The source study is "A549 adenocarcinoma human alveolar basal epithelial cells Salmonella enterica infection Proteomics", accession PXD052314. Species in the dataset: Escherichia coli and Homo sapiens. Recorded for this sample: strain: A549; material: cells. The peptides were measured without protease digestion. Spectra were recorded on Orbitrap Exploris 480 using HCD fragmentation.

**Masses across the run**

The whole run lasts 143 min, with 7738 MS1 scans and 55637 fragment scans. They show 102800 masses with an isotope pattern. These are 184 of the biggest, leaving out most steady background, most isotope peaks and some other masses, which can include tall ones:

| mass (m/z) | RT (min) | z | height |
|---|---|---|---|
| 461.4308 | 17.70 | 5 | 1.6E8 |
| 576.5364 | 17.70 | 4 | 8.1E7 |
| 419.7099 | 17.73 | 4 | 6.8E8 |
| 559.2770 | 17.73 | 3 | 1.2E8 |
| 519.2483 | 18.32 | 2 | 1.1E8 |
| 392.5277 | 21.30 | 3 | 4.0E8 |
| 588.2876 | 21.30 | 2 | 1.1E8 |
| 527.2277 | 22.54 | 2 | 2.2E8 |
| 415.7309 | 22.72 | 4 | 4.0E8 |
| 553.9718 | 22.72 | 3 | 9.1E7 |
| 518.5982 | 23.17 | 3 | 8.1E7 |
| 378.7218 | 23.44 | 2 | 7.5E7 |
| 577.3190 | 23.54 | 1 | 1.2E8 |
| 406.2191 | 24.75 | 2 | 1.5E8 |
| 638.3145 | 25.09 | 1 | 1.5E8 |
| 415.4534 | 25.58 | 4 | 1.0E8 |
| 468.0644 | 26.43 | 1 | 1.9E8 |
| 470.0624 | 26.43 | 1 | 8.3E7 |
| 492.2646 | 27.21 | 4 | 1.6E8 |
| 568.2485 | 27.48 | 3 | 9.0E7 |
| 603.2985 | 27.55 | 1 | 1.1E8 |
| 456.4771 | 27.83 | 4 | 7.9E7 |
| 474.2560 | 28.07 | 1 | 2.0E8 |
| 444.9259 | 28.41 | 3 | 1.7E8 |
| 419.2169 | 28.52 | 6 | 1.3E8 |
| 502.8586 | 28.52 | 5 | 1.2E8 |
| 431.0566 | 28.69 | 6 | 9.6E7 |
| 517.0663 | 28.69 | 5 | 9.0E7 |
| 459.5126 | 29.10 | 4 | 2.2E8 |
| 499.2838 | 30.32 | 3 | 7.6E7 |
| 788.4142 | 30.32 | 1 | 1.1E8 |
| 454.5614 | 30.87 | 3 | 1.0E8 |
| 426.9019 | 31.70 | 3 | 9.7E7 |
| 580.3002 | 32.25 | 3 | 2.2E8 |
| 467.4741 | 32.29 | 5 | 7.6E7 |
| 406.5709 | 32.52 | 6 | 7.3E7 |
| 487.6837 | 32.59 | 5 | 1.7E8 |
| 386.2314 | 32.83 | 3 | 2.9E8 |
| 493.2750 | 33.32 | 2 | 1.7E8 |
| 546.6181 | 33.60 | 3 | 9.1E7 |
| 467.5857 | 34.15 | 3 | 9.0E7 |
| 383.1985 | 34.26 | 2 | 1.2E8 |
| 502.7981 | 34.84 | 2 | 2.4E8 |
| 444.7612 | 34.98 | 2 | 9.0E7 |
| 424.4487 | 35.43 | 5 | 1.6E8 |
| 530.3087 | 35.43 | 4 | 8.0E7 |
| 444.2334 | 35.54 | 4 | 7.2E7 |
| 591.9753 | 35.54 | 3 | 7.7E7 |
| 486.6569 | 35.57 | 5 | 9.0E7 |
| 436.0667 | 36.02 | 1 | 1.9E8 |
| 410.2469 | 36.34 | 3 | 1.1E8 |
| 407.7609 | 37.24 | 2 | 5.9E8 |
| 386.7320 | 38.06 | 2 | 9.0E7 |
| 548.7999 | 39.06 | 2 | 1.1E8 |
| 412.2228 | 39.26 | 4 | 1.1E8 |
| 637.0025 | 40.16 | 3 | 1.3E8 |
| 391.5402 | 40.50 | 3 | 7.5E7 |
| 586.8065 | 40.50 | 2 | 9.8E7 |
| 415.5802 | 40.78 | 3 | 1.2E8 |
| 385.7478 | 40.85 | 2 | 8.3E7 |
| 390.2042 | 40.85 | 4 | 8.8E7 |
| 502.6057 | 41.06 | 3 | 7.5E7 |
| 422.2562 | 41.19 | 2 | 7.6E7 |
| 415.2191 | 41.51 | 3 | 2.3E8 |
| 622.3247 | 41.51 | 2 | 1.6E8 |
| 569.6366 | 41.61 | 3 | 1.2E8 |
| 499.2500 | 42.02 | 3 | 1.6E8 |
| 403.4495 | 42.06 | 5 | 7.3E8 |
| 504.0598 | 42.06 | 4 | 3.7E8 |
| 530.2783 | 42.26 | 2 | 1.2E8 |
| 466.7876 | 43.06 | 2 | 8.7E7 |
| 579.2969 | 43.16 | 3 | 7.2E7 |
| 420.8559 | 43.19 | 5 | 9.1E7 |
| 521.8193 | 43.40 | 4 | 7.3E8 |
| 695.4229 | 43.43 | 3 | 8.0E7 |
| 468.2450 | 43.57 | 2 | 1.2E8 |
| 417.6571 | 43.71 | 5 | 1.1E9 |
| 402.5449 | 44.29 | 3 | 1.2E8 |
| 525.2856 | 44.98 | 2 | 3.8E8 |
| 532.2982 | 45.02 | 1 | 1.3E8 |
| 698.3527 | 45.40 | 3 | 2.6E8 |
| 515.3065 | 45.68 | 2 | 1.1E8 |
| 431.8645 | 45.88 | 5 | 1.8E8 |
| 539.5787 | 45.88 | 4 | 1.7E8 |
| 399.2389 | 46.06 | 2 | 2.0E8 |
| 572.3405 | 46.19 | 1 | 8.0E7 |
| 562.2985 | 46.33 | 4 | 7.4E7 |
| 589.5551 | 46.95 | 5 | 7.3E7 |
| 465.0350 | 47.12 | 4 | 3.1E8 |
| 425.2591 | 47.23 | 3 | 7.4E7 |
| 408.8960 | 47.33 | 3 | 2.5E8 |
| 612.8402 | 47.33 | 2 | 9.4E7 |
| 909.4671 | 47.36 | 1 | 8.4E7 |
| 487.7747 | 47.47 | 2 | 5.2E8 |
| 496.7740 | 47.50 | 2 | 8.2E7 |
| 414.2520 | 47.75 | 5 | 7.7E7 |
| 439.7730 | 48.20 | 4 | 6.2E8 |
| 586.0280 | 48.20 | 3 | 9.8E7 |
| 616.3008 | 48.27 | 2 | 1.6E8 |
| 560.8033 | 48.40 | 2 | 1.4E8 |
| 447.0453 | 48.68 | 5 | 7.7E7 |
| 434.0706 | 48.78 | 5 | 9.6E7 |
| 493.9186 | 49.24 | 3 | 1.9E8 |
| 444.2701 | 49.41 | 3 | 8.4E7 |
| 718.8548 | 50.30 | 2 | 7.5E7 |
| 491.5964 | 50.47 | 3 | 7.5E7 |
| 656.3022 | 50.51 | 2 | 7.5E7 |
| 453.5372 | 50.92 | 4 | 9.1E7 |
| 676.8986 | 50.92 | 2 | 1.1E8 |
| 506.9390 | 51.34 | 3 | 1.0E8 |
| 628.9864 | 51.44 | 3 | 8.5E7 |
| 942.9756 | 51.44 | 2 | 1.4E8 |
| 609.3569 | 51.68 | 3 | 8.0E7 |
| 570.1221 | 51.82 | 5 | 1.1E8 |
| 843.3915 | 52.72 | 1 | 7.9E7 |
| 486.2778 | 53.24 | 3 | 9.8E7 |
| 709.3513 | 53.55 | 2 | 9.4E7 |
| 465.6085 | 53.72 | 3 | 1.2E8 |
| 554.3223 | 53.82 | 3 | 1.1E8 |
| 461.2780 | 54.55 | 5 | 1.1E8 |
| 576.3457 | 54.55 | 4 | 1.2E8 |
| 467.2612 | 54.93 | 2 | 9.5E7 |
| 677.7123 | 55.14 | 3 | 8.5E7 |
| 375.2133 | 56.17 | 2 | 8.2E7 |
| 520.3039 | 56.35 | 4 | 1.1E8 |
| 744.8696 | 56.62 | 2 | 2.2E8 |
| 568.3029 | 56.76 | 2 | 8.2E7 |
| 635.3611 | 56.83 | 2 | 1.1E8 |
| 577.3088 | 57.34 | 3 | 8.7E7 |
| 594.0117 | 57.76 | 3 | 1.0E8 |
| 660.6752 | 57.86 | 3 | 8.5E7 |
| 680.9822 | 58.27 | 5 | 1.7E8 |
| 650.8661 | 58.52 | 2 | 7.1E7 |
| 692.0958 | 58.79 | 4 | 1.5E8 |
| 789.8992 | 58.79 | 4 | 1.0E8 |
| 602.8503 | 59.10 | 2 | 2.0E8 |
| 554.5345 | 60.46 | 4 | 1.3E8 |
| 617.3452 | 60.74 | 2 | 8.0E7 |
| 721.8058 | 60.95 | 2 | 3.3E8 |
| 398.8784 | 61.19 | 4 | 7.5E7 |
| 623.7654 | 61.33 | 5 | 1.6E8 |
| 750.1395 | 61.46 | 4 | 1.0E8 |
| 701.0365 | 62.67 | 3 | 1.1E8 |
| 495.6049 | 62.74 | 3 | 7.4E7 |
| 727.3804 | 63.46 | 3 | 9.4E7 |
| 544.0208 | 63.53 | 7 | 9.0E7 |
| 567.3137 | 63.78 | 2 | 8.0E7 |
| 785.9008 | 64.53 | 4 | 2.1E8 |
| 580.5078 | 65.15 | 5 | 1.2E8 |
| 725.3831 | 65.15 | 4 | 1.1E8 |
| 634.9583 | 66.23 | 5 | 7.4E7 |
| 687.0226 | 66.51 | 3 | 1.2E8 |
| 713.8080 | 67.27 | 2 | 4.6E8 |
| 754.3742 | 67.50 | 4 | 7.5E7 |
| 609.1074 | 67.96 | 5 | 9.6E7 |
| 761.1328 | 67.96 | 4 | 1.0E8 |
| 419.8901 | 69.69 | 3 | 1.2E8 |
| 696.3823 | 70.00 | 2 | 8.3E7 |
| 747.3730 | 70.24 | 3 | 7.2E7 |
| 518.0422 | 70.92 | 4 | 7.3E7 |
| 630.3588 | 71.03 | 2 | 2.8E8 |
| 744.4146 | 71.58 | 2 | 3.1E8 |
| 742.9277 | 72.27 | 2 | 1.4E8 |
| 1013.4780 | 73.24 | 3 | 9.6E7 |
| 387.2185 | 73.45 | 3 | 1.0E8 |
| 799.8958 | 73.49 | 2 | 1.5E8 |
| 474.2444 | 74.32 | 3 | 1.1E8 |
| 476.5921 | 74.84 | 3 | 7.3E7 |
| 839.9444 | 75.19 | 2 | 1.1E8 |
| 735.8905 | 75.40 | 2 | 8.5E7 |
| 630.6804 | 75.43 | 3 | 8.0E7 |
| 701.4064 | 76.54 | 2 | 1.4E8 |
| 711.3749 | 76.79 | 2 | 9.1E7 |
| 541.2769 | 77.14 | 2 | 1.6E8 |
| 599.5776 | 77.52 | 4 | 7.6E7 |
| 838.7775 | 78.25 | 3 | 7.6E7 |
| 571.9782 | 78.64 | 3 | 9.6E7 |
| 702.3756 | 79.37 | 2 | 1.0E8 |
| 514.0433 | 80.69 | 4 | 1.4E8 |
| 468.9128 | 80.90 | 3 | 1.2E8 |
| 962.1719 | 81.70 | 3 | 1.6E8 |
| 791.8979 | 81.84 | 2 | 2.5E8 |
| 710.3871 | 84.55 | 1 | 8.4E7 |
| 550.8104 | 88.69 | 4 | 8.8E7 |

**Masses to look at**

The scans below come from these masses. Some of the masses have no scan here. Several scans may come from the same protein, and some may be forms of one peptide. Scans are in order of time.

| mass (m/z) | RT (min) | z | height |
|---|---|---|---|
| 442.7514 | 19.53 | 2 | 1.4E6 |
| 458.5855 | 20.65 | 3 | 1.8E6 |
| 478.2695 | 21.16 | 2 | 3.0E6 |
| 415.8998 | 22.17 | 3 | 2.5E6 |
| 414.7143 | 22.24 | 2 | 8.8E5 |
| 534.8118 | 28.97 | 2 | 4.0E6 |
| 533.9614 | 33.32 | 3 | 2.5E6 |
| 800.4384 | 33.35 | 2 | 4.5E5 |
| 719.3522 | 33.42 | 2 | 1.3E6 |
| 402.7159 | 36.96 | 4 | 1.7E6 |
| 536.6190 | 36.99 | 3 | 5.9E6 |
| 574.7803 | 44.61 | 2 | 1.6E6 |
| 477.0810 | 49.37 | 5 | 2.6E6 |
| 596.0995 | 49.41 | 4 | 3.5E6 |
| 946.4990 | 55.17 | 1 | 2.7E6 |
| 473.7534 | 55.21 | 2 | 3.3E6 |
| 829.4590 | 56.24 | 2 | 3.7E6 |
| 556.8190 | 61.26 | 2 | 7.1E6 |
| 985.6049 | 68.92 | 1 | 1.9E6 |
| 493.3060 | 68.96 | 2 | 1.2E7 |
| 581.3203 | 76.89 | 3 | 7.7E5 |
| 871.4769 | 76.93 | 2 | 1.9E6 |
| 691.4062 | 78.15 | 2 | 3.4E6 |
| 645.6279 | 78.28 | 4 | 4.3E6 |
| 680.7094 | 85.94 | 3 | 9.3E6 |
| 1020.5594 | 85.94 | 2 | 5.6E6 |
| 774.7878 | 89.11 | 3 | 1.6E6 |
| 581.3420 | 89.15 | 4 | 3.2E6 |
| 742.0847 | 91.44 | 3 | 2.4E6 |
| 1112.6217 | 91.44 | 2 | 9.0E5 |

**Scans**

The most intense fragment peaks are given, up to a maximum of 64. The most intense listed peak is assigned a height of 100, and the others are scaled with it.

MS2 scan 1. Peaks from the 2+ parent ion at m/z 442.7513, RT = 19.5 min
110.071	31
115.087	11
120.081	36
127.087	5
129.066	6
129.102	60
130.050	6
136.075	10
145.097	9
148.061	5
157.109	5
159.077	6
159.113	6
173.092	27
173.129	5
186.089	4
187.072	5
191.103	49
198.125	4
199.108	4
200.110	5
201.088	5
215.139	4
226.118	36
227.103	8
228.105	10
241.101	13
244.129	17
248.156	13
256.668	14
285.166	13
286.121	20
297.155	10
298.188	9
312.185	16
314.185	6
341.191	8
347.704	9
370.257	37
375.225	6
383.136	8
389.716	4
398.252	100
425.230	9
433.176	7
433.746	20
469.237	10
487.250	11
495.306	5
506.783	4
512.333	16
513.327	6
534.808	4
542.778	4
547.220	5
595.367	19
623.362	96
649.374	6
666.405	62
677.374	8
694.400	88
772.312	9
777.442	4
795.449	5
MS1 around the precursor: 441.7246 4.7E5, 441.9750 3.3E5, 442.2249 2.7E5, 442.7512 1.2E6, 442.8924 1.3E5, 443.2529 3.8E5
Leading candidate: RQIPQATA
P(correct): 0.99
Assigned peaks: 173.092 is y_2-H2O+ | 191.103 is y_2+ | 198.125 is int(PQ-CO) | 226.118 is int(PQ) | 244.129 is y_3-H2O+ | 248.156 is b_4++ | 285.166 is b_2+ | 297.155 is int(PQA) | 312.185 is b_5++ | 347.704 is b_6++ | 370.257 is a_3+ | 389.716 is b_7-NH3++ | 398.252 is b_3+ | 433.746 is parent-H2O++ | 469.237 is y_5-H2O+ | 487.250 is y_5+ | 495.306 is b_4+ | 595.367 is a_5+ | 623.362 is b_5+ | 666.405 is a_6+ | 677.374 is b_6-NH3+ | 694.400 is b_6+ | 777.442 is b_7-H2O+ | 795.449 is b_7+

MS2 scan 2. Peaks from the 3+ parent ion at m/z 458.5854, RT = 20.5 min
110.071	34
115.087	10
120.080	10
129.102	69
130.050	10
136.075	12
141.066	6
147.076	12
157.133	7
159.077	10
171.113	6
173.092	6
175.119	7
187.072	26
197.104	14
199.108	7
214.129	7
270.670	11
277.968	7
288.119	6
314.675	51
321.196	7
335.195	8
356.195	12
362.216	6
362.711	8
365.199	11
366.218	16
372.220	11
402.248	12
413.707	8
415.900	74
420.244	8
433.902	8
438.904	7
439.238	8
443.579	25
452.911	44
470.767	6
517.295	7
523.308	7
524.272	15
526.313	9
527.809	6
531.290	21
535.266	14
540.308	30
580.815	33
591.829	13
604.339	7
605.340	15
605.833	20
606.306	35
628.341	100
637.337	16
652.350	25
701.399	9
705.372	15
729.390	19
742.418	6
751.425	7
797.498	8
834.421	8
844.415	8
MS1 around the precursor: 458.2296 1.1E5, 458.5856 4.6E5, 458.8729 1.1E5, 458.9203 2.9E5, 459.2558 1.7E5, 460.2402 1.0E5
Leading candidate: GRIGREVATRMQ
P(correct): 0.99
Assigned peaks: 130.050 is y_1-NH3+ | 147.076 is y_1+ | 197.104 is b_2-NH3+ | 214.129 is b_2+ | 270.670 is b_5++ | 335.195 is b_6++ | 366.218 is b_4-H2O+ | 420.244 is b_8++ | 452.911 is parent-NH3+++ | 470.767 is b_9++ | 523.308 is b_5-NH3+ | 524.272 is y_9++ | 535.266 is y_4+ | 540.308 is b_10-NH3++ | 580.815 is y_10++ | 605.340 is b_11-H2O++ | 605.833 is b_11-NH3++ | 606.306 is y_5+ | 652.350 is b_6-NH3+ | 705.372 is y_6+ | 751.425 is b_7-NH3+ | 834.421 is y_7+

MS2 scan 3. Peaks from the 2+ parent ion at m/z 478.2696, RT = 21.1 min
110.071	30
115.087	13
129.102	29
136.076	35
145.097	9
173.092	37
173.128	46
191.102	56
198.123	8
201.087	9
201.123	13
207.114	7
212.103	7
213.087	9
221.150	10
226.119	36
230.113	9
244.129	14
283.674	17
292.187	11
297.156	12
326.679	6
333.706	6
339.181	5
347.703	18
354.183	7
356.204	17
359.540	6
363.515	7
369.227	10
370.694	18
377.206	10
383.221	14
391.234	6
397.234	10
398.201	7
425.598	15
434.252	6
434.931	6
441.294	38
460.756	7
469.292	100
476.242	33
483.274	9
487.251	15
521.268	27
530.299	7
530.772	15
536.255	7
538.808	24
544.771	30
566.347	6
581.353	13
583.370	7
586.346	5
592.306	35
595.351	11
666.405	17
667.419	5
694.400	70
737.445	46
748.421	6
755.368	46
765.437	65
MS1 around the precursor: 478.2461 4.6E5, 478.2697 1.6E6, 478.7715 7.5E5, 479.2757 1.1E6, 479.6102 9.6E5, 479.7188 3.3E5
Relative to scan 1, the neutral mass is about 71.04 Da heavier. Recurring here: that scan's y_2+ and y_5+. Shifted by that mass, divided by the ion's charge: that scan's b_2+ to 356.204 (b_3+ here), b_3+ to 469.292 (b_4+ here), b_4+ to 566.347 (b_5+ here), b_4++ to 283.674 (b_5++ here), b_5+ to 694.400 (b_6+ here).
Leading candidate: ARQIPQATA
P(correct): 0.99
Assigned peaks: 173.092 is y_2-H2O+ | 191.102 is y_2+ | 244.129 is y_3-H2O+ | 283.674 is b_5++ | 297.156 is int(PQA) | 339.181 is b_3-NH3+ | 347.703 is b_6++ | 356.204 is b_3+ | 383.221 is b_7++ | 398.201 is int(PQAT) | 441.294 is a_4+ | 469.292 is b_4+ | 487.251 is y_5+ | 566.347 is b_5+ | 666.405 is a_6+ | 694.400 is b_6+ | 737.445 is a_7+ | 765.437 is b_7+

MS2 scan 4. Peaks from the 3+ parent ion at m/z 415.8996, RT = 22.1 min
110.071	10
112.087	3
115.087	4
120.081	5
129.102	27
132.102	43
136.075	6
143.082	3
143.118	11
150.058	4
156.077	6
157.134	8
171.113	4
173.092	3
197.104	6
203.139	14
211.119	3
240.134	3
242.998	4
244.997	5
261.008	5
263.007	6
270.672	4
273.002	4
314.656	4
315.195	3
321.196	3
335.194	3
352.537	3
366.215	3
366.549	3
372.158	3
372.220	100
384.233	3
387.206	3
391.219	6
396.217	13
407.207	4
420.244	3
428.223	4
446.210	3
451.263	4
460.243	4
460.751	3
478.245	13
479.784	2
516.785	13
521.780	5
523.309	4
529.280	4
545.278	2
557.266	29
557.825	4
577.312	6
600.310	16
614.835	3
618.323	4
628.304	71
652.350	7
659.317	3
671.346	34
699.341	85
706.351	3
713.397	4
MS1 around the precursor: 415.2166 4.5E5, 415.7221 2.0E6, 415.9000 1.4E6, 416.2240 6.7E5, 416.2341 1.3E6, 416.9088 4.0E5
Relative to scan 2, the neutral mass is about 128.06 Da lighter. The peaks in common include scan 2's b_5++, b_6++ and b_8++. Moved by the same mass, divided by the ion's charge: scan 2's y_4+ to 407.207 (y_3+ here), y_5+ to 478.245 (y_4+ here), y_6+ to 577.312 (y_5+ here), y_7+ to 706.351 (y_6+ here), y_9++ to 460.243 (y_8++ here).
Leading candidate: GRIGREVATRM
P(correct): 0.90
Assigned peaks: 112.087 is immonium R-NH3 | 150.058 is y_1+ | 197.104 is b_2-NH3+ | 270.672 is b_5++ | 335.194 is b_6++ | 384.233 is b_4+ | 407.207 is y_3+ | 420.244 is b_8++ | 460.243 is y_8++ | 478.245 is y_4+ | 516.785 is y_9++ | 523.309 is b_5-NH3+ | 577.312 is y_5+ | 652.350 is b_6-NH3+ | 706.351 is y_6+

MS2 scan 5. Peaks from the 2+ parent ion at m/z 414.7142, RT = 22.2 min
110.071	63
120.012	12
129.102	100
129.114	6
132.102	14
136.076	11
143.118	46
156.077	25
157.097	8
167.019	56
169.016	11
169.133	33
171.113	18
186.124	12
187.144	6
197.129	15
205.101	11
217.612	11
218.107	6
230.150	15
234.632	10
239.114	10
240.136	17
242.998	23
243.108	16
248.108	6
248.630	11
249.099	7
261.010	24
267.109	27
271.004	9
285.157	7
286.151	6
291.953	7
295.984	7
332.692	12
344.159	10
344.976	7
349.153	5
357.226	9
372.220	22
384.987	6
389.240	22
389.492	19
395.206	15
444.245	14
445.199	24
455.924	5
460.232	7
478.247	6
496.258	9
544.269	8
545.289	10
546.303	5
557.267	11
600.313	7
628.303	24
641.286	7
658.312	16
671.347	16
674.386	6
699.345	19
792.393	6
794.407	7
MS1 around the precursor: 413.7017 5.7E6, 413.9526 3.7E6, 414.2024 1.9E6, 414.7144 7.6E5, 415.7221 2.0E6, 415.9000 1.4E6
Leading candidate: GLNVTTSH
P(correct): 0.99
Assigned peaks: 110.071 is immonium H | 143.118 is a_2+ | 156.077 is y_1+ | 171.113 is b_2+ | 243.108 is y_2+ | 285.157 is b_3+ | 344.159 is y_3+ | 445.199 is y_4+ | 544.269 is y_5+ | 641.286 is y_6-NH3+ | 658.312 is y_6+

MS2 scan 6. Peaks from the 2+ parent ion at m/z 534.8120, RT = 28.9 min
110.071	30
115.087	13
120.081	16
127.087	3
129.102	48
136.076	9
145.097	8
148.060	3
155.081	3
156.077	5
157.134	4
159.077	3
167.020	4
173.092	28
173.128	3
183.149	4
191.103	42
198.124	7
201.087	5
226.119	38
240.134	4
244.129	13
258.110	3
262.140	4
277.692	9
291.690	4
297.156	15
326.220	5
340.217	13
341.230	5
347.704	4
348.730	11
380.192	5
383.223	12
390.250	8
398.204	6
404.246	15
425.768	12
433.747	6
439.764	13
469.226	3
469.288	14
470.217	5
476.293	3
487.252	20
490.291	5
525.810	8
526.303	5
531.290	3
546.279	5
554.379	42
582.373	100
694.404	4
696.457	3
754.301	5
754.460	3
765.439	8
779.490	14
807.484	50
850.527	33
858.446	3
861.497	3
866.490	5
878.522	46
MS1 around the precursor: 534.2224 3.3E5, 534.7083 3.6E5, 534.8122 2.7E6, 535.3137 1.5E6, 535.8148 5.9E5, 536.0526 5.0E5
Compared with scan 3, this peptide measures about 113.08 Da heavier. The peaks in common include that scan's y_2+ and y_5+. Moved by the same mass, divided by the ion's charge: scan 3's b_3+ to 469.288 (b_4+ here), b_4+ to 582.373 (b_5+ here), b_5++ to 340.217 (b_6++ here), b_6+ to 807.484 (b_7+ here), b_6++ to 404.246 (b_7++ here).
Leading candidate: LARQIPQATA
P(correct): 0.99
Assigned peaks: 157.134 is a_2+ | 173.092 is y_2-H2O+ | 191.103 is y_2+ | 198.124 is int(PQ-CO) | 226.119 is int(PQ) | 244.129 is y_3-H2O+ | 262.140 is y_3+ | 291.690 is b_5++ | 297.156 is int(PQA) | 340.217 is b_6++ | 341.230 is b_3+ | 398.204 is int(PQAT) | 404.246 is b_7++ | 433.747 is y_8-H2O++ | 439.764 is b_8++ | 469.288 is b_4+ | 487.252 is y_5+ | 490.291 is b_9++ | 525.810 is parent-H2O++ | 526.303 is parent-NH3++ | 554.379 is a_5+ | 582.373 is b_5+ | 779.490 is a_7+ | 807.484 is b_7+ | 850.527 is a_8+ | 861.497 is b_8-NH3+ | 866.490 is y_8-H2O+ | 878.522 is b_8+

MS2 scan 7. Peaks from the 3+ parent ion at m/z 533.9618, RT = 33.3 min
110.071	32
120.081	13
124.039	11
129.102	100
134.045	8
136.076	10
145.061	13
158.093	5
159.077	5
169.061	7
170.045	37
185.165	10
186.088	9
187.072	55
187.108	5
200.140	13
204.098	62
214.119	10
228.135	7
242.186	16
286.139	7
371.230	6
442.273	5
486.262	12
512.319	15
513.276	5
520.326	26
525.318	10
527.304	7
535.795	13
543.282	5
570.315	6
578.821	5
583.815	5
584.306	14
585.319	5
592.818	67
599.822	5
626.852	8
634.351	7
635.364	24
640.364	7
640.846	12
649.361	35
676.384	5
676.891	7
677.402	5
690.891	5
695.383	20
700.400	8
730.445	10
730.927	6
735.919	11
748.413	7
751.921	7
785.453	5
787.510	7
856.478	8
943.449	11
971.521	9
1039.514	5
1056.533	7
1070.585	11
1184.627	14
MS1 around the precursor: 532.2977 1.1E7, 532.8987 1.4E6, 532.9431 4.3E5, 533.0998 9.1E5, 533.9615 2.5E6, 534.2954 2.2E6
Leading candidate: LKEASKQADVNLVNA
P(correct): 0.99
Assigned peaks: 159.077 is int(AS) | 186.088 is y_2-H2O+ | 187.072 is y_2-NH3+ | 200.140 is int(NL-CO) | 204.098 is y_2+ | 214.119 is int(VN) | 228.135 is int(NL) | 242.186 is b_2+ | 286.139 is y_3-NH3+ | 371.230 is b_3+ | 486.262 is b_9++ | 535.795 is b_10++ | 583.815 is b_11-H2O++ | 584.306 is b_11-NH3++ | 592.818 is b_11++ | 640.364 is b_6-NH3+ | 640.846 is b_12-NH3++ | 649.361 is b_12++ | 785.453 is b_7+ | 971.521 is b_9+ | 1070.585 is b_10+ | 1184.627 is b_11+

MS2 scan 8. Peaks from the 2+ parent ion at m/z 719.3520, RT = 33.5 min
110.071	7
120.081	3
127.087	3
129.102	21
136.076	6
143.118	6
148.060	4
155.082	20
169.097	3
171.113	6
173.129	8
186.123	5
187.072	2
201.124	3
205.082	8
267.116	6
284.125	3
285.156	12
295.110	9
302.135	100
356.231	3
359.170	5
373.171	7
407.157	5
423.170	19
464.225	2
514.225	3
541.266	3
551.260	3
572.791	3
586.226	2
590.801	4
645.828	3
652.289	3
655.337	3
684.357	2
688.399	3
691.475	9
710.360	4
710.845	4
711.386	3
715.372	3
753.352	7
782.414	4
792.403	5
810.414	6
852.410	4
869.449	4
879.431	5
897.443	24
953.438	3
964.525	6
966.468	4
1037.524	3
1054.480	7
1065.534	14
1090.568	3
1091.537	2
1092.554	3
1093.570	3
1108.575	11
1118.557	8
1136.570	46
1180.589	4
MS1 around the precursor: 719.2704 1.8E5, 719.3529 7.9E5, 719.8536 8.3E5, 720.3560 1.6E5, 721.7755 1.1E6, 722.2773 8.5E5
Relative to scan 5, this peptide measures about 609.28 Da heavier. The peaks in common include scan 5's b_2+ and b_3+. Moved by the same mass: scan 5's y_3+ to 953.438 (y_10+ here), y_4+ to 1054.480 (y_11+ here).
Leading candidate: GLNVTTSHSPAAPGE
P(correct): 0.99
Assigned peaks: 110.071 is immonium H | 127.087 is int(PG-CO) | 143.118 is a_2+ | 148.060 is y_1+ | 155.082 is int(PG) | 169.097 is int(PA) | 171.113 is b_2+ | 173.129 is int(VT-CO) | 187.072 is y_2-H2O+ | 201.124 is int(VT) | 205.082 is y_2+ | 284.125 is y_3-H2O+ | 285.156 is b_3+ | 302.135 is y_3+ | 373.171 is y_4+ | 541.266 is y_6+ | 645.828 is b_14++ | 655.337 is b_7-H2O+ | 710.845 is parent-NH3++ | 782.414 is a_8+ | 792.403 is b_8-H2O+ | 810.414 is b_8+ | 869.449 is a_9+ | 879.431 is b_9-H2O+ | 897.443 is b_9+ | 953.438 is y_10+ | 1054.480 is y_11+ | 1065.534 is b_11+ | 1108.575 is a_12+ | 1118.557 is b_12-H2O+ | 1136.570 is b_12+

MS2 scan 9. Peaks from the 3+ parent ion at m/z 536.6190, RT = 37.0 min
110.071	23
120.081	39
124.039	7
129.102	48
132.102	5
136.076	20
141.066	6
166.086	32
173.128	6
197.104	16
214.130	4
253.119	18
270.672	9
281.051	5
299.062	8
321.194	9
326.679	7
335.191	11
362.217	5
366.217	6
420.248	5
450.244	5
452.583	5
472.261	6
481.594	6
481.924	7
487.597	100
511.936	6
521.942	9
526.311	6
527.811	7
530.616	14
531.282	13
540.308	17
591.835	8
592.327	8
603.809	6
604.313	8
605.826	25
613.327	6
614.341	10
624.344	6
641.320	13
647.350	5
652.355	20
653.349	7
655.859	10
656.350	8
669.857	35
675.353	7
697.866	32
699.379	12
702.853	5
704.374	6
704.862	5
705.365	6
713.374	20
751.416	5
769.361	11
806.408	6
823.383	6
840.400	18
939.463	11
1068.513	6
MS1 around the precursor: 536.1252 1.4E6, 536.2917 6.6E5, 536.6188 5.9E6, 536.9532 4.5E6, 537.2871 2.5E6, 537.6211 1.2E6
Against scan 2, the neutral mass is about 234.10 Da heavier. Shared peaks include that scan's b_2+, b_5++, b_6++ and b_8++. Moved by the same mass, divided by the ion's charge: that scan's y_4+ to 769.361 (y_6+ here), y_5+ to 840.400 (y_7+ here), y_6+ to 939.463 (y_8+ here), y_7+ to 1068.513 (y_9+ here), y_9++ to 641.320 (y_11++ here).
Leading candidate: GRIGREVATRMQSF
P(correct): 0.99
Assigned peaks: 120.081 is immonium F | 166.086 is y_1+ | 197.104 is b_2-NH3+ | 214.130 is b_2+ | 253.119 is y_2+ | 270.672 is b_5++ | 326.679 is b_6-NH3++ | 335.191 is b_6++ | 420.248 is b_8++ | 530.616 is parent-H2O+++ | 540.308 is b_10-NH3++ | 603.809 is y_10-H2O++ | 604.313 is y_10-H2O++ isotope | 605.826 is b_11-NH3++ | 614.341 is b_11++ | 641.320 is y_11++ | 652.355 is b_6-NH3+ | 669.857 is b_12-NH3++ | 697.866 is y_12++ | 713.374 is b_13-NH3++ | 751.416 is b_7-NH3+ | 769.361 is y_6+ | 823.383 is y_7-NH3+ | 840.400 is y_7+ | 939.463 is y_8+ | 1068.513 is y_9+

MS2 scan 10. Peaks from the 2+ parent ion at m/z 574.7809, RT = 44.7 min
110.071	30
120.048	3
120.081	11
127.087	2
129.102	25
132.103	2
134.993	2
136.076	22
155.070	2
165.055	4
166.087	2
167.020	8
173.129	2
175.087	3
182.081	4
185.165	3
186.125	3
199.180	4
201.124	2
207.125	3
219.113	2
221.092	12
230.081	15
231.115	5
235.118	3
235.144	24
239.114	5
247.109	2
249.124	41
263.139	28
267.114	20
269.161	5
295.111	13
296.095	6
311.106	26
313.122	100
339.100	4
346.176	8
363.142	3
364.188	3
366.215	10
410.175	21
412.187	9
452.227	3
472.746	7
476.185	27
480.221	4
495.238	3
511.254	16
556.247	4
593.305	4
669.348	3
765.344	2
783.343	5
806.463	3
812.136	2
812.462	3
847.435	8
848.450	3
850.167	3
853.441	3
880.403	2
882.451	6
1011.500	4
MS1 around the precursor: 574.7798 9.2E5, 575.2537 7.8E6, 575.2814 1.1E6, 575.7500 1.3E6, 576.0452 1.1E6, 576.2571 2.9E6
Leading candidate: HENVISCPHL
P(correct): 0.99
Assigned peaks: 110.071 is immonium H | 132.103 is y_1+ | 239.114 is a_2+ | 267.114 is b_2+ | 269.161 is y_2+ | 363.142 is b_3-H2O+ | 366.215 is y_3+ | 452.227 is a_4+ | 480.221 is b_4+ | 556.247 is y_5+ | 593.305 is b_5+ | 669.348 is y_6+ | 765.344 is b_7-H2O+ | 783.343 is b_7+ | 880.403 is b_8+ | 882.451 is y_8+ | 1011.500 is y_9+

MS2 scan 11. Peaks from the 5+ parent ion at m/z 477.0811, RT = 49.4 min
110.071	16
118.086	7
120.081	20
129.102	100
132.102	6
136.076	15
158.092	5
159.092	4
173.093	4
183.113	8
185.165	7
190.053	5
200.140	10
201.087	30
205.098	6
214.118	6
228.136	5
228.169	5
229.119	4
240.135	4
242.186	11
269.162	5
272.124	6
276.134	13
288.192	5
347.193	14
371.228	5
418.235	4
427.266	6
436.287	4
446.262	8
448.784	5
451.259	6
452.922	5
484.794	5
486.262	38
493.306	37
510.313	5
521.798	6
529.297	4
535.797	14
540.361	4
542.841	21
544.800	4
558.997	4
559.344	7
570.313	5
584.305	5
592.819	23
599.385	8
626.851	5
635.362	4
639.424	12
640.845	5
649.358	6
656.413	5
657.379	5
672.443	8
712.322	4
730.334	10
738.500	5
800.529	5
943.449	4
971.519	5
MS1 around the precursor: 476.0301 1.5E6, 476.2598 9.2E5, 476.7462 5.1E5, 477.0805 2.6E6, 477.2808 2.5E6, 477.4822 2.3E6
Relative to scan 7, this peptide measures about 781.51 Da heavier. Shared peaks include scan 7's b_2+, b_3+, b_9+, b_9++, b_10++, b_11++ and b_12++.
Leading candidate: LKEASKQADVNLVNAKLLVKEA
P(correct): 0.99
Assigned peaks: 200.140 is int(AK) | 201.087 is y_2-H2O+ | 214.118 is int(VN) | 228.136 is int(NL) | 228.169 is int(VK) | 242.186 is b_2+ | 347.193 is y_3+ | 371.228 is b_3+ | 427.266 is int(NAKL) | 436.287 is y_8++ | 446.262 is y_4+ | 484.794 is y_9-NH3++ | 486.262 is b_9++ | 493.306 is y_9++ | 529.297 is b_5+ | 535.797 is b_10++ | 542.841 is y_10++ | 559.344 is y_5+ | 584.305 is b_11-NH3++ | 592.819 is b_11++ | 599.385 is y_11++ | 640.845 is b_12-NH3++ | 649.358 is b_12++ | 656.413 is y_12++ | 800.529 is y_7+ | 971.519 is b_9+

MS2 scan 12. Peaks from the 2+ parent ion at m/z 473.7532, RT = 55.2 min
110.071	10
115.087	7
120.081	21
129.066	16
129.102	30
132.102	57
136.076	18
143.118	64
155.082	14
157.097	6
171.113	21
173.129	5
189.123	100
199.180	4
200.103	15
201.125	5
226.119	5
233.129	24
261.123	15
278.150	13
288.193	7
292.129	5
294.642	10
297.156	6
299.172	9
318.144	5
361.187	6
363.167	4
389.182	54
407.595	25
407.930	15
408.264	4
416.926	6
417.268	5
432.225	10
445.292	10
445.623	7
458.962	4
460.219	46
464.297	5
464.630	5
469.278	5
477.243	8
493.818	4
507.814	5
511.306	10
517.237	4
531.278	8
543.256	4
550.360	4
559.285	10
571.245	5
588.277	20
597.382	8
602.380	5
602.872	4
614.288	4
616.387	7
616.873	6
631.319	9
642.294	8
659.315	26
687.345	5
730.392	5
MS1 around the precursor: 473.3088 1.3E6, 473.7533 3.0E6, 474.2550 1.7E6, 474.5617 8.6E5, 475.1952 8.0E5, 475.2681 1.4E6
Leading candidate: AGAPYQAVGL
P(correct): 0.99
Assigned peaks: 129.066 is b_2+ | 132.102 is y_1+ | 136.076 is immonium Y | 171.113 is y_2-H2O+ | 189.123 is y_2+ | 200.103 is b_3+ | 226.119 is int(GAP) | 288.193 is y_3+ | 297.156 is b_4+ | 299.172 is int(QAV) | 363.167 is int(YQA) | 389.182 is int(PYQ) | 432.225 is a_5+ | 460.219 is b_5+ | 559.285 is int(PYQAV) | 588.277 is b_6+ | 631.319 is a_7+ | 642.294 is b_7-NH3+ | 659.315 is b_7+

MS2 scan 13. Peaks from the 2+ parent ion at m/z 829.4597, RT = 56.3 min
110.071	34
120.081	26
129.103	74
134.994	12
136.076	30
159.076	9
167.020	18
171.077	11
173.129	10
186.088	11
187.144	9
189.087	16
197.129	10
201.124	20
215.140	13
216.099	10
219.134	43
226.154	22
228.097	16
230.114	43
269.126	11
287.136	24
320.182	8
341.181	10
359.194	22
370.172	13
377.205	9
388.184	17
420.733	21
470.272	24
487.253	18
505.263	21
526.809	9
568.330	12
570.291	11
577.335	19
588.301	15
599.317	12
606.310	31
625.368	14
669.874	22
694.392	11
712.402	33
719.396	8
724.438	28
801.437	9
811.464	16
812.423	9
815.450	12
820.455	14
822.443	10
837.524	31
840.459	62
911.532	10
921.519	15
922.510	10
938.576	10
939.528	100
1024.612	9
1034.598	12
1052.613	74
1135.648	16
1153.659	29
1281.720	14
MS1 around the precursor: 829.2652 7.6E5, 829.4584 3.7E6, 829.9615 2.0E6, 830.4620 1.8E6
Leading candidate: AGSPKGTIQVITQGTSL
P(correct): 0.99
Assigned peaks: 159.076 is int(GT) | 171.077 is int(TS-H2O) | 186.088 is int(QG) | 187.144 is int(TI-CO) | 189.087 is int(TS) | 197.129 is int(TI-H2O) | 201.124 is y_2-H2O+ | 215.140 is int(TI) | 216.099 is b_3+ | 219.134 is y_2+ | 226.154 is int(PK) | 230.114 is int(TQ) | 269.126 is int(TQG-H2O) | 287.136 is int(TQG) | 320.182 is y_3+ | 359.194 is y_4-H2O+ | 377.205 is y_4+ | 388.184 is int(TQGT) | 420.733 is b_9++ | 470.272 is b_10++ | 487.253 is y_5-H2O+ | 505.263 is y_5+ | 526.809 is b_11++ | 568.330 is b_12-H2O++ | 577.335 is b_12++ | 588.301 is y_6-H2O+ | 599.317 is b_7+ | 606.310 is y_6+ | 625.368 is int(PKGTIQ) | 669.874 is b_14++ | 694.392 is b_8-H2O+ | 712.402 is b_8+ | 719.396 is y_7+ | 801.437 is y_8-NH3+ | 820.455 is parent-H2O++ | 822.443 is b_9-H2O+ | 840.459 is b_9+ | 911.532 is a_10+ | 921.519 is b_10-H2O+ | 939.528 is b_10+ | 1024.612 is a_11+ | 1034.598 is b_11-H2O+ | 1052.613 is b_11+ | 1135.648 is b_12-H2O+ | 1153.659 is b_12+ | 1281.720 is b_13+

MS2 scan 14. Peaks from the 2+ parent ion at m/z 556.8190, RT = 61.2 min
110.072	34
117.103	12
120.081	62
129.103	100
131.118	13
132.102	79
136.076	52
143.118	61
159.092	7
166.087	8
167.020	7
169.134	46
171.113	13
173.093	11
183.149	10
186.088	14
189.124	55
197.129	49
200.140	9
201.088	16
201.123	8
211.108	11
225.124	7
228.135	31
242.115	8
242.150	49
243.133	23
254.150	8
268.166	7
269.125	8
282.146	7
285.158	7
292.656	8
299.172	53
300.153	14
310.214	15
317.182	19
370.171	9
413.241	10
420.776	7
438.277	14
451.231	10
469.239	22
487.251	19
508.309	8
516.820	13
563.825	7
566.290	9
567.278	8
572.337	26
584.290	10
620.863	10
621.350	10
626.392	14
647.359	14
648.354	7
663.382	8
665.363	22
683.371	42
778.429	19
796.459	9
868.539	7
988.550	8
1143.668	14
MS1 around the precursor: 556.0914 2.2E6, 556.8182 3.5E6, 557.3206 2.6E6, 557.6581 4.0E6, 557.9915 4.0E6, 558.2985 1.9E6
Leading candidate: VQGTTPVLQGL
P(correct): 0.99
Assigned peaks: 132.102 is y_1+ | 171.113 is y_2-H2O+ | 189.124 is y_2+ | 200.140 is a_2+ | 211.108 is b_2-NH3+ | 228.135 is b_2+ | 285.158 is b_3+ | 299.172 is y_3-H2O+ | 300.153 is y_3-NH3+ | 310.214 is int(PVL) | 317.182 is y_3+ | 413.241 is y_4-NH3+ | 469.239 is b_5-H2O+ | 487.251 is b_5+ | 566.290 is b_6-H2O+ | 567.278 is b_6-NH3+ | 626.392 is y_6+ | 665.363 is b_7-H2O+ | 683.371 is b_7+ | 796.459 is b_8+

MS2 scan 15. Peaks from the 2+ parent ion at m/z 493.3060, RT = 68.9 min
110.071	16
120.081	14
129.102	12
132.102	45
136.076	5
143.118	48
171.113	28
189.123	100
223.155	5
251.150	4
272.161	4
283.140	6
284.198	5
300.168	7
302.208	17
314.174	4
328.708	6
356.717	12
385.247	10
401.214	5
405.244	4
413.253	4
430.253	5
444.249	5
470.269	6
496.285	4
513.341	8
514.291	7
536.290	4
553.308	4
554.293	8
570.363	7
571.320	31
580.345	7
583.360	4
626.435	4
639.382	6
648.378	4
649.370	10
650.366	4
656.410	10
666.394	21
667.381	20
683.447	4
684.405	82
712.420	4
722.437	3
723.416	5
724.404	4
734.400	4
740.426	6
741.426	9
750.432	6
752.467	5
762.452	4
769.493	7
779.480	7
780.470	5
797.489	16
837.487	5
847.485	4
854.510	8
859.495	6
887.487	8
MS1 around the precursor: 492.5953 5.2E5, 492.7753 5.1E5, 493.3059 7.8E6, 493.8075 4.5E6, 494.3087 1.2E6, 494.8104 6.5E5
Leading candidate: NGKTLGILGL
P(correct): 0.99
Assigned peaks: 132.102 is y_1+ | 171.113 is y_2-H2O+ | 189.123 is y_2+ | 272.161 is int(TLG) | 283.140 is b_3-NH3+ | 284.198 is y_3-H2O+ | 300.168 is b_3+ | 302.208 is y_3+ | 385.247 is int(TLGI) | 401.214 is b_4+ | 496.285 is b_5-H2O+ | 553.308 is b_6-H2O+ | 554.293 is b_6-NH3+ | 571.320 is b_6+ | 656.410 is a_7+ | 666.394 is b_7-H2O+ | 667.381 is b_7-NH3+ | 684.405 is b_7+ | 769.493 is a_8+ | 779.480 is b_8-H2O+ | 797.489 is b_8+ | 837.487 is b_9-NH3+ | 854.510 is b_9+

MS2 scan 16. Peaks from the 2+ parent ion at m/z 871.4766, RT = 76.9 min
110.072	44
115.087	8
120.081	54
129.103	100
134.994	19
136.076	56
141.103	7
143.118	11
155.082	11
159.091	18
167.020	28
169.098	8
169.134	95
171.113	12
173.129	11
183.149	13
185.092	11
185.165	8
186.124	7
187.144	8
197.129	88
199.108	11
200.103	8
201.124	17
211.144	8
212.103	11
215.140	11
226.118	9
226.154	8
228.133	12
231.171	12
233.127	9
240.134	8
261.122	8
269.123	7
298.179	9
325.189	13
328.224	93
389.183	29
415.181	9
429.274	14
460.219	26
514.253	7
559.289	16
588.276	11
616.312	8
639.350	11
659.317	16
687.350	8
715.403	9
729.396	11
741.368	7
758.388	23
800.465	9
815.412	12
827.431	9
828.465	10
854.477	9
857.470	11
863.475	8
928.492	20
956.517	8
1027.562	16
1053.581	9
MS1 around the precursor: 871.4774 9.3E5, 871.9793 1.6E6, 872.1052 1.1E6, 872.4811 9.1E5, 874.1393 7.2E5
Relative to scan 12, this peptide measures about 795.45 Da heavier. Recurring here: that scan's b_3+, b_5+, b_6+ and b_7+.
Leading candidate: AGAPYQAVGLVQGTTPVL
P(correct): 0.99
Assigned peaks: 136.076 is immonium Y | 200.103 is b_3+ | 226.118 is int(GAP) | 228.133 is int(AVG) | 231.171 is y_2+ | 298.179 is int(TPV) | 328.224 is y_3+ | 389.183 is int(PYQ) | 429.274 is y_4+ | 460.219 is b_5+ | 559.289 is int(PYQAV) | 588.276 is b_6+ | 616.312 is int(PYQAVG) | 659.317 is b_7+ | 715.403 is y_7+ | 741.368 is b_8-NH3+ | 758.388 is b_8+ | 815.412 is b_9+ | 928.492 is b_10+ | 1027.562 is b_11+

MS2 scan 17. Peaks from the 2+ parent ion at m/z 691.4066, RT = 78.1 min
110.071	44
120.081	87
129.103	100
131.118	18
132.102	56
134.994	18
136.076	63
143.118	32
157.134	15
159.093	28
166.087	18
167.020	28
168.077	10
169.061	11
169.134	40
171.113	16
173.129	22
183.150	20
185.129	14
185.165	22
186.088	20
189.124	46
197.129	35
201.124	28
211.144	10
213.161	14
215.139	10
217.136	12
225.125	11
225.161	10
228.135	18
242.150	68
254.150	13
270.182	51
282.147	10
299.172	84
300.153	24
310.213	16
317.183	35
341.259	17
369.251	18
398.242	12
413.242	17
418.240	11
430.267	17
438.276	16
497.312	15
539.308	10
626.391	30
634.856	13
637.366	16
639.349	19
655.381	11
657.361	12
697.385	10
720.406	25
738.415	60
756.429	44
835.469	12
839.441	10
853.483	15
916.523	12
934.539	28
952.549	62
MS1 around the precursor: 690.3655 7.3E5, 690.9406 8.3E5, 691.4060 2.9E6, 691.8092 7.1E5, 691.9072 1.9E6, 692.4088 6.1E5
Compared with scan 14, the neutral mass is about 269.18 Da heavier. Recurring here: scan 14's y_1+, y_2+, y_3+ and y_6+. Shifted by that mass: scan 14's b_2+ to 497.312 (b_5+ here), b_5+ to 756.429 (b_8+ here), b_7+ to 952.549 (b_10+ here).
Leading candidate: VGLVQGTTPVLQGL
P(correct): 0.99
Assigned peaks: 129.103 is a_2+ | 132.102 is y_1+ | 171.113 is y_2-H2O+ | 189.124 is y_2+ | 270.182 is b_3+ | 299.172 is y_3-H2O+ | 300.153 is y_3-NH3+ | 310.213 is int(PVL) | 317.183 is y_3+ | 341.259 is a_4+ | 369.251 is b_4+ | 398.242 is int(GLVQ) | 413.242 is y_4-NH3+ | 430.267 is y_4+ | 438.276 is int(PVLQ) | 497.312 is b_5+ | 626.391 is y_6+ | 637.366 is b_7-H2O+ | 655.381 is b_7+ | 738.415 is b_8-H2O+ | 756.429 is b_8+ | 835.469 is b_9-H2O+ | 853.483 is b_9+ | 934.539 is b_10-H2O+ | 952.549 is b_10+

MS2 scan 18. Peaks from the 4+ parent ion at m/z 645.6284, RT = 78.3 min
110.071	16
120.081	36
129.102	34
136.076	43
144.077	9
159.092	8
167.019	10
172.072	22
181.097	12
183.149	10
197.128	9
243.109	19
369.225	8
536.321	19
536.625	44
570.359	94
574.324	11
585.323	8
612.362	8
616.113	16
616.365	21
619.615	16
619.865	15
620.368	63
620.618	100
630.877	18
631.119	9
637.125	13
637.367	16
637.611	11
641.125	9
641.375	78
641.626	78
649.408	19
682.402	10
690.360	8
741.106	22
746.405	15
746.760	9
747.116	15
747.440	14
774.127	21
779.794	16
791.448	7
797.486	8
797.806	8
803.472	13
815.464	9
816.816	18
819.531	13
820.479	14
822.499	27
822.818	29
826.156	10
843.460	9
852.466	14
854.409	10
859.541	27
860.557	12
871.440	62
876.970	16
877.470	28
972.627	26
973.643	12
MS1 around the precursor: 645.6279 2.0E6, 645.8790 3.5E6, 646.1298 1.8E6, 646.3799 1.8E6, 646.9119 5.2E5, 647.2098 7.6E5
Leading candidate: NGAVFRPEVPLRRDLPLLLFRT
P(correct): 0.90
Assigned peaks: 120.081 is immonium F | 144.077 is a_2+ | 172.072 is b_2+ | 243.109 is b_3+ | 536.321 is y_4+ | 536.625 is b_14+++ | 570.359 is y_14+++ | 574.324 is b_15+++ | 641.125 is parent-H2O++++ | 641.375 is parent-NH3++++ | 641.626 is parent-NH3++++ isotope | 649.408 is y_5+ | 779.794 is y_19+++ | 803.472 is y_20+++ | 822.499 is y_21+++ | 852.466 is b_15-NH3++ | 854.409 is b_8-NH3+ | 859.541 is y_7+ | 871.440 is b_8+ | 972.627 is y_8+

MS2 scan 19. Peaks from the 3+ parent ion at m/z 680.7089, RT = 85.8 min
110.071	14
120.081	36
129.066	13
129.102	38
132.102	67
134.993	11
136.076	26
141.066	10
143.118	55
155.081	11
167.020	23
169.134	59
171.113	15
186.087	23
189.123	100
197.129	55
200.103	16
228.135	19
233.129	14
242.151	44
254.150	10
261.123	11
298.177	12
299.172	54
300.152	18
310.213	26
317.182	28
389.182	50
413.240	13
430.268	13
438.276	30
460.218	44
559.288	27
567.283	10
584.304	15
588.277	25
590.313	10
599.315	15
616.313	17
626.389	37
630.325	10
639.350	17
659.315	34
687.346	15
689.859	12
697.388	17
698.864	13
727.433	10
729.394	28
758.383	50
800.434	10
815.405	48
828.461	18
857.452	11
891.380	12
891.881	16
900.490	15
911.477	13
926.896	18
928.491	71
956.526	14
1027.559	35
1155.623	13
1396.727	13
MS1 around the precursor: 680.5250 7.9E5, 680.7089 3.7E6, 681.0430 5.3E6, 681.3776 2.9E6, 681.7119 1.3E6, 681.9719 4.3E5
Relative to scan 16, this peptide measures about 298.17 Da heavier. Shared peaks include that scan's b_3+, b_5+, b_6+, b_7+, b_8+, b_9+, b_10+ and b_11+. Moved by the same mass: that scan's y_3+ to 626.389 (y_6+ here), y_4+ to 727.433 (y_7+ here).
Leading candidate: AGAPYQAVGLVQGTTPVLQGL
P(correct): 0.99
Assigned peaks: 129.066 is b_2+ | 132.102 is y_1+ | 136.076 is immonium Y | 169.134 is int(PV-CO) | 171.113 is y_2-H2O+ | 186.087 is int(QG) | 189.123 is y_2+ | 197.129 is int(PV) | 200.103 is b_3+ | 228.135 is int(VQ) | 233.129 is int(PY-CO) | 242.151 is int(LQ) | 261.123 is int(PY) | 298.177 is int(TPV) | 299.172 is y_3-H2O+ | 300.152 is y_3-NH3+ | 310.213 is int(PVL) | 317.182 is y_3+ | 389.182 is int(PYQ) | 413.240 is y_4-NH3+ | 430.268 is y_4+ | 460.218 is b_5+ | 559.288 is int(PYQAV) | 588.277 is b_6+ | 616.313 is int(PYQAVG) | 626.389 is y_6+ | 659.315 is b_7+ | 727.433 is y_7+ | 758.383 is b_8+ | 815.405 is b_9+ | 900.490 is a_10+ | 928.491 is b_10+ | 1027.559 is b_11+ | 1155.623 is b_12+ | 1396.727 is b_15-H2O+

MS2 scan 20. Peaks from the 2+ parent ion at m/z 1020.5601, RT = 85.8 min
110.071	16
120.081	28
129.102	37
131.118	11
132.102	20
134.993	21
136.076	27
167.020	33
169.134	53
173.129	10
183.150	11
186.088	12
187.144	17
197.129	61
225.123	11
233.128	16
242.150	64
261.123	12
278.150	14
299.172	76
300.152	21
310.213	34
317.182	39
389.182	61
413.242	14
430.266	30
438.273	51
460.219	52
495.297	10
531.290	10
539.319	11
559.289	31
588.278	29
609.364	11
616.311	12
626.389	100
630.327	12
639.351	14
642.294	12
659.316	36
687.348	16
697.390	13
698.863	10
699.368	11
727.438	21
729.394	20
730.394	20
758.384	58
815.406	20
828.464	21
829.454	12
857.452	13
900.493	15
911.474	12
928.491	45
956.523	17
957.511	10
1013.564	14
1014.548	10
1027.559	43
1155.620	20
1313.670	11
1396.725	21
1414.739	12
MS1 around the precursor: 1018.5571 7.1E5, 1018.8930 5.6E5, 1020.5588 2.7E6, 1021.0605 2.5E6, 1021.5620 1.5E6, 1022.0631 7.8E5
The same neutral mass as scan 19, at another charge and at about the same time. The peaks in common include that scan's b_10+, b_11+, b_12+, y_1+, y_3+, y_4+, y_6+ and y_7+.
Leading candidate: AGAPYQAVGLVQGTTPVLQGL
P(correct): 0.99
Assigned peaks: 132.102 is y_1+ | 136.076 is immonium Y | 169.134 is int(PV-CO) | 186.088 is int(QG) | 197.129 is int(PV) | 233.128 is int(PY-CO) | 242.150 is int(LQ) | 261.123 is int(PY) | 299.172 is y_3-H2O+ | 300.152 is y_3-NH3+ | 310.213 is int(PVL) | 317.182 is y_3+ | 389.182 is int(PYQ) | 413.242 is y_4-NH3+ | 430.266 is y_4+ | 438.273 is int(PVLQ) | 460.219 is b_5+ | 495.297 is int(PVLQG) | 559.289 is int(PYQAV) | 588.278 is b_6+ | 609.364 is y_6-NH3+ | 616.311 is int(PYQAVG) | 626.389 is y_6+ | 642.294 is b_7-NH3+ | 659.316 is b_7+ | 727.438 is y_7+ | 730.394 is a_8+ | 758.384 is b_8+ | 815.406 is b_9+ | 900.493 is a_10+ | 928.491 is b_10+ | 1013.564 is y_10+ | 1027.559 is b_11+ | 1155.620 is b_12+ | 1396.725 is b_15-H2O+ | 1414.739 is b_15+

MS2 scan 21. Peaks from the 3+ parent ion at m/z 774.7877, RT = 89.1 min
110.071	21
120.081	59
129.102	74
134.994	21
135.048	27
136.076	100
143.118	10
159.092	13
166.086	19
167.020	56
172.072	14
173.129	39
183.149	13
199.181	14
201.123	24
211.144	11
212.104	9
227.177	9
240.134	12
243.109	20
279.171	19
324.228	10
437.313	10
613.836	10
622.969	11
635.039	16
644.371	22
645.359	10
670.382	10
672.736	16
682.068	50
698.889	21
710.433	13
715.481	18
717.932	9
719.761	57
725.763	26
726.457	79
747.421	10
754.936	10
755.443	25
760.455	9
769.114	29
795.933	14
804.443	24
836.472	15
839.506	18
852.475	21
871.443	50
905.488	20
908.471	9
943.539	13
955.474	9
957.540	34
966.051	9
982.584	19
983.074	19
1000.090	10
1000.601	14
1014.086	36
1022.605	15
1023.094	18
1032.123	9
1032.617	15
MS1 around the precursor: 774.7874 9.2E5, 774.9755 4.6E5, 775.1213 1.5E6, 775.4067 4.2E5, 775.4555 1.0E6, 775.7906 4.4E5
Against scan 18, this peptide measures about 257.14 Da lighter. Recurring here: that scan's b_2+, b_3+ and b_8+. Shifted by that mass: that scan's y_4+ to 279.171 (y_2+ here), y_8+ to 715.481 (y_6+ here).
Leading candidate: NGAVFRPEVPLRRDLPLLLF
P(correct): 0.90
Assigned peaks: 120.081 is immonium F | 166.086 is y_1+ | 172.072 is b_2+ | 243.109 is b_3+ | 279.171 is y_2+ | 324.228 is int(LPL) | 437.313 is int(LPLL) | 715.481 is y_6+ | 726.457 is y_12++ | 769.114 is parent-NH3+++ | 795.933 is b_14-NH3++ | 804.443 is b_14++ | 839.506 is y_14++ | 852.475 is b_15-NH3++ | 871.443 is b_8+ | 957.540 is b_17-NH3++ | 966.051 is b_17++ | 982.584 is y_16-NH3++ | 1014.086 is b_18-NH3++ | 1022.605 is b_18++ | 1032.123 is y_17-NH3++ | 1032.617 is y_17-NH3++ isotope

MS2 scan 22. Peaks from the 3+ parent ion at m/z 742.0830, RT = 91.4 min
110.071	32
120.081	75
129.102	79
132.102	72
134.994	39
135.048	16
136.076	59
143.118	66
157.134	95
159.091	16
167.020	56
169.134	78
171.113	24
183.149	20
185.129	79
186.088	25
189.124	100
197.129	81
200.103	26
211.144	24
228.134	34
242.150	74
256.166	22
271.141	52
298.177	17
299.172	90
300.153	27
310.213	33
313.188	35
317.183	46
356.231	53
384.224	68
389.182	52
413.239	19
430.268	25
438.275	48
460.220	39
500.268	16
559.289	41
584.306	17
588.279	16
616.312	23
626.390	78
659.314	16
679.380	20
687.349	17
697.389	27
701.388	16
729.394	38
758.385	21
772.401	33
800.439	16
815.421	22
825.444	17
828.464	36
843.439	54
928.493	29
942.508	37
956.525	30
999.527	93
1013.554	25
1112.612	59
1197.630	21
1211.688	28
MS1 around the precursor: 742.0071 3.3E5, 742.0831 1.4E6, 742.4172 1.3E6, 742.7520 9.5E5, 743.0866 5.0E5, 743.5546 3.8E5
Against scan 20, the neutral mass is about 184.12 Da heavier. Recurring here: that scan's y_1+, y_3+, y_4+ and y_6+. Moved by the same mass: that scan's b_6+ to 772.401 (b_8+ here), b_7+ to 843.439 (b_9+ here), b_8+ to 942.508 (b_10+ here), b_9+ to 999.527 (b_11+ here), b_10+ to 1112.612 (b_12+ here).
Leading candidate: ALAGAPYQAVGLVQGTTPVLQGL
P(correct): 0.99
Assigned peaks: 132.102 is y_1+ | 136.076 is immonium Y | 157.134 is a_2+ | 171.113 is y_2-H2O+ | 185.129 is b_2+ | 189.124 is y_2+ | 200.103 is int(AGA) | 228.134 is int(AVG) | 242.150 is int(LAG) | 256.166 is b_3+ | 298.177 is int(TPV) | 299.172 is y_3-H2O+ | 300.153 is y_3-NH3+ | 310.213 is int(PVL) | 313.188 is b_4+ | 317.183 is y_3+ | 356.231 is a_5+ | 384.224 is b_5+ | 389.182 is int(PYQ) | 413.239 is y_4-NH3+ | 430.268 is y_4+ | 438.275 is int(PVLQ) | 460.220 is int(APYQ) | 559.289 is int(PYQAV) | 616.312 is int(PYQAVG) | 626.390 is y_6+ | 772.401 is b_8+ | 843.439 is b_9+ | 942.508 is b_10+ | 999.527 is b_11+ | 1112.612 is b_12+ | 1211.688 is b_13+

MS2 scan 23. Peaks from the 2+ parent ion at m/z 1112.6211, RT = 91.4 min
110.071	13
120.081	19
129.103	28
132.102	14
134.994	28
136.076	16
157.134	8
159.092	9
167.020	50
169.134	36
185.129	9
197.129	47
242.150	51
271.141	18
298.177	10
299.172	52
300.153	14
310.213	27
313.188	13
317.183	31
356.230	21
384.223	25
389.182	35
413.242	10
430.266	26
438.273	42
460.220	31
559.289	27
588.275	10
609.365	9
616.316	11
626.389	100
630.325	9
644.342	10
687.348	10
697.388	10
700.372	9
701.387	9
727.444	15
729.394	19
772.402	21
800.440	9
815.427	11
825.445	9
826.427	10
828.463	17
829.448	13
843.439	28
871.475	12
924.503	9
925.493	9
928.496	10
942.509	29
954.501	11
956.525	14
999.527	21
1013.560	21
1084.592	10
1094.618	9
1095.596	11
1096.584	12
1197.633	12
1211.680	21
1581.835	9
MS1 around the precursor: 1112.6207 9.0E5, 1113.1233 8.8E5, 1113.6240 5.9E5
Same neutral mass as scan 22, at another charge and at about the same time. The peaks in common include that scan's b_9+, b_10+, b_11+, b_13+, y_1+, y_3+, y_4+ and y_6+.
Leading candidate: ALAGAPYQAVGLVQGTTPVLQGL
P(correct): 0.99
Assigned peaks: 132.102 is y_1+ | 136.076 is immonium Y | 157.134 is a_2+ | 185.129 is b_2+ | 242.150 is int(LAG) | 298.177 is int(TPV) | 299.172 is y_3-H2O+ | 300.153 is y_3-NH3+ | 310.213 is int(PVL) | 313.188 is b_4+ | 317.183 is y_3+ | 356.230 is a_5+ | 384.223 is b_5+ | 389.182 is int(PYQ) | 413.242 is y_4-NH3+ | 430.266 is y_4+ | 438.273 is int(PVLQ) | 460.220 is int(APYQ) | 559.289 is int(PYQAV) | 609.365 is y_6-NH3+ | 626.389 is y_6+ | 644.342 is b_7+ | 772.402 is b_8+ | 843.439 is b_9+ | 924.503 is b_10-H2O+ | 942.509 is b_10+ | 999.527 is b_11+ | 1013.560 is y_10+ | 1211.680 is b_13+ | 1581.835 is b_17-NH3+

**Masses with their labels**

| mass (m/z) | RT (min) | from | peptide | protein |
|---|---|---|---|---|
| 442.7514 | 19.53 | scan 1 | RQIPQATA | PHGDH |
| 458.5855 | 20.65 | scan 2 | GRIGREVATRMQ | PHGDH |
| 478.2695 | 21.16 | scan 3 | ARQIPQATA | PHGDH |
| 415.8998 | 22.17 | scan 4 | GRIGREVATRM | PHGDH |
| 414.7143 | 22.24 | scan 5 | GLNVTTSH | PHGDH |
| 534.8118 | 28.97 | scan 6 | LARQIPQATA | PHGDH |
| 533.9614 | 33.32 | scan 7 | LKEASKQADVNLVNA | PHGDH |
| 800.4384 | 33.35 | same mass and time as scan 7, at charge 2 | LKEASKQADVNLVNA | PHGDH |
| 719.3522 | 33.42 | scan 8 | GLNVTTSHSPAAPGE | PHGDH |
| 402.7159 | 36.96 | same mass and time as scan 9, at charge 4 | GRIGREVATRMQSF | PHGDH |
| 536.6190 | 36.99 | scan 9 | GRIGREVATRMQSF | PHGDH |
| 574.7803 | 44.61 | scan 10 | HENVISCPHL | PHGDH |
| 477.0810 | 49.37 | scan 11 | LKEASKQADVNLVNAKLLVKEA | PHGDH |
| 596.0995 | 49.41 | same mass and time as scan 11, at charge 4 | LKEASKQADVNLVNAKLLVKEA | PHGDH |
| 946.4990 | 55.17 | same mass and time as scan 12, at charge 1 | AGAPYQAVGL | PHGDH |
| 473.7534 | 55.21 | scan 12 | AGAPYQAVGL | PHGDH |
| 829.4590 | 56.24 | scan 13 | AGSPKGTIQVITQGTSL | PHGDH |
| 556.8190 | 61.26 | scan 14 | VQGTTPVLQGL | PHGDH |
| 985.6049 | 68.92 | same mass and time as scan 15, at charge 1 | NGKTLGILGL | PHGDH |
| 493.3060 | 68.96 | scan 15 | NGKTLGILGL | PHGDH |
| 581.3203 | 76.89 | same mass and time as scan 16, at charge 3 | AGAPYQAVGLVQGTTPVL | PHGDH |
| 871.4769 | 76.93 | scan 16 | AGAPYQAVGLVQGTTPVL | PHGDH |
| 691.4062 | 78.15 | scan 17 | VGLVQGTTPVLQGL | PHGDH |
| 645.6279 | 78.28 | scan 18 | NGAVFRPEVPLRRDLPLLLFRT | PHGDH |
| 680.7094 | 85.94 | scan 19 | AGAPYQAVGLVQGTTPVLQGL | PHGDH |
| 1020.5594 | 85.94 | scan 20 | AGAPYQAVGLVQGTTPVLQGL | PHGDH |
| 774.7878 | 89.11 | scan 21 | NGAVFRPEVPLRRDLPLLLF | PHGDH |
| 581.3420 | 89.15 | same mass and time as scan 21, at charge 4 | NGAVFRPEVPLRRDLPLLLF | PHGDH |
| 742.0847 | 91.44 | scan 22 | ALAGAPYQAVGLVQGTTPVLQGL | PHGDH |
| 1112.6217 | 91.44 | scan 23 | ALAGAPYQAVGLVQGTTPVLQGL | PHGDH |

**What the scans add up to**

- Scans 1, 2, 3, 4, 5, 6, 7, 8, 9, 10, 11, 12, 13, 14, 15, 16, 17, 18, 19, 20, 21, 22 and 23: 21 peptides of D-3-phosphoglycerate dehydrogenase (PHGDH, O43175). These scans cover residues 117-126, 144-167, 275-284, 347-363, 379-415 and 426-470 of its 533 residues.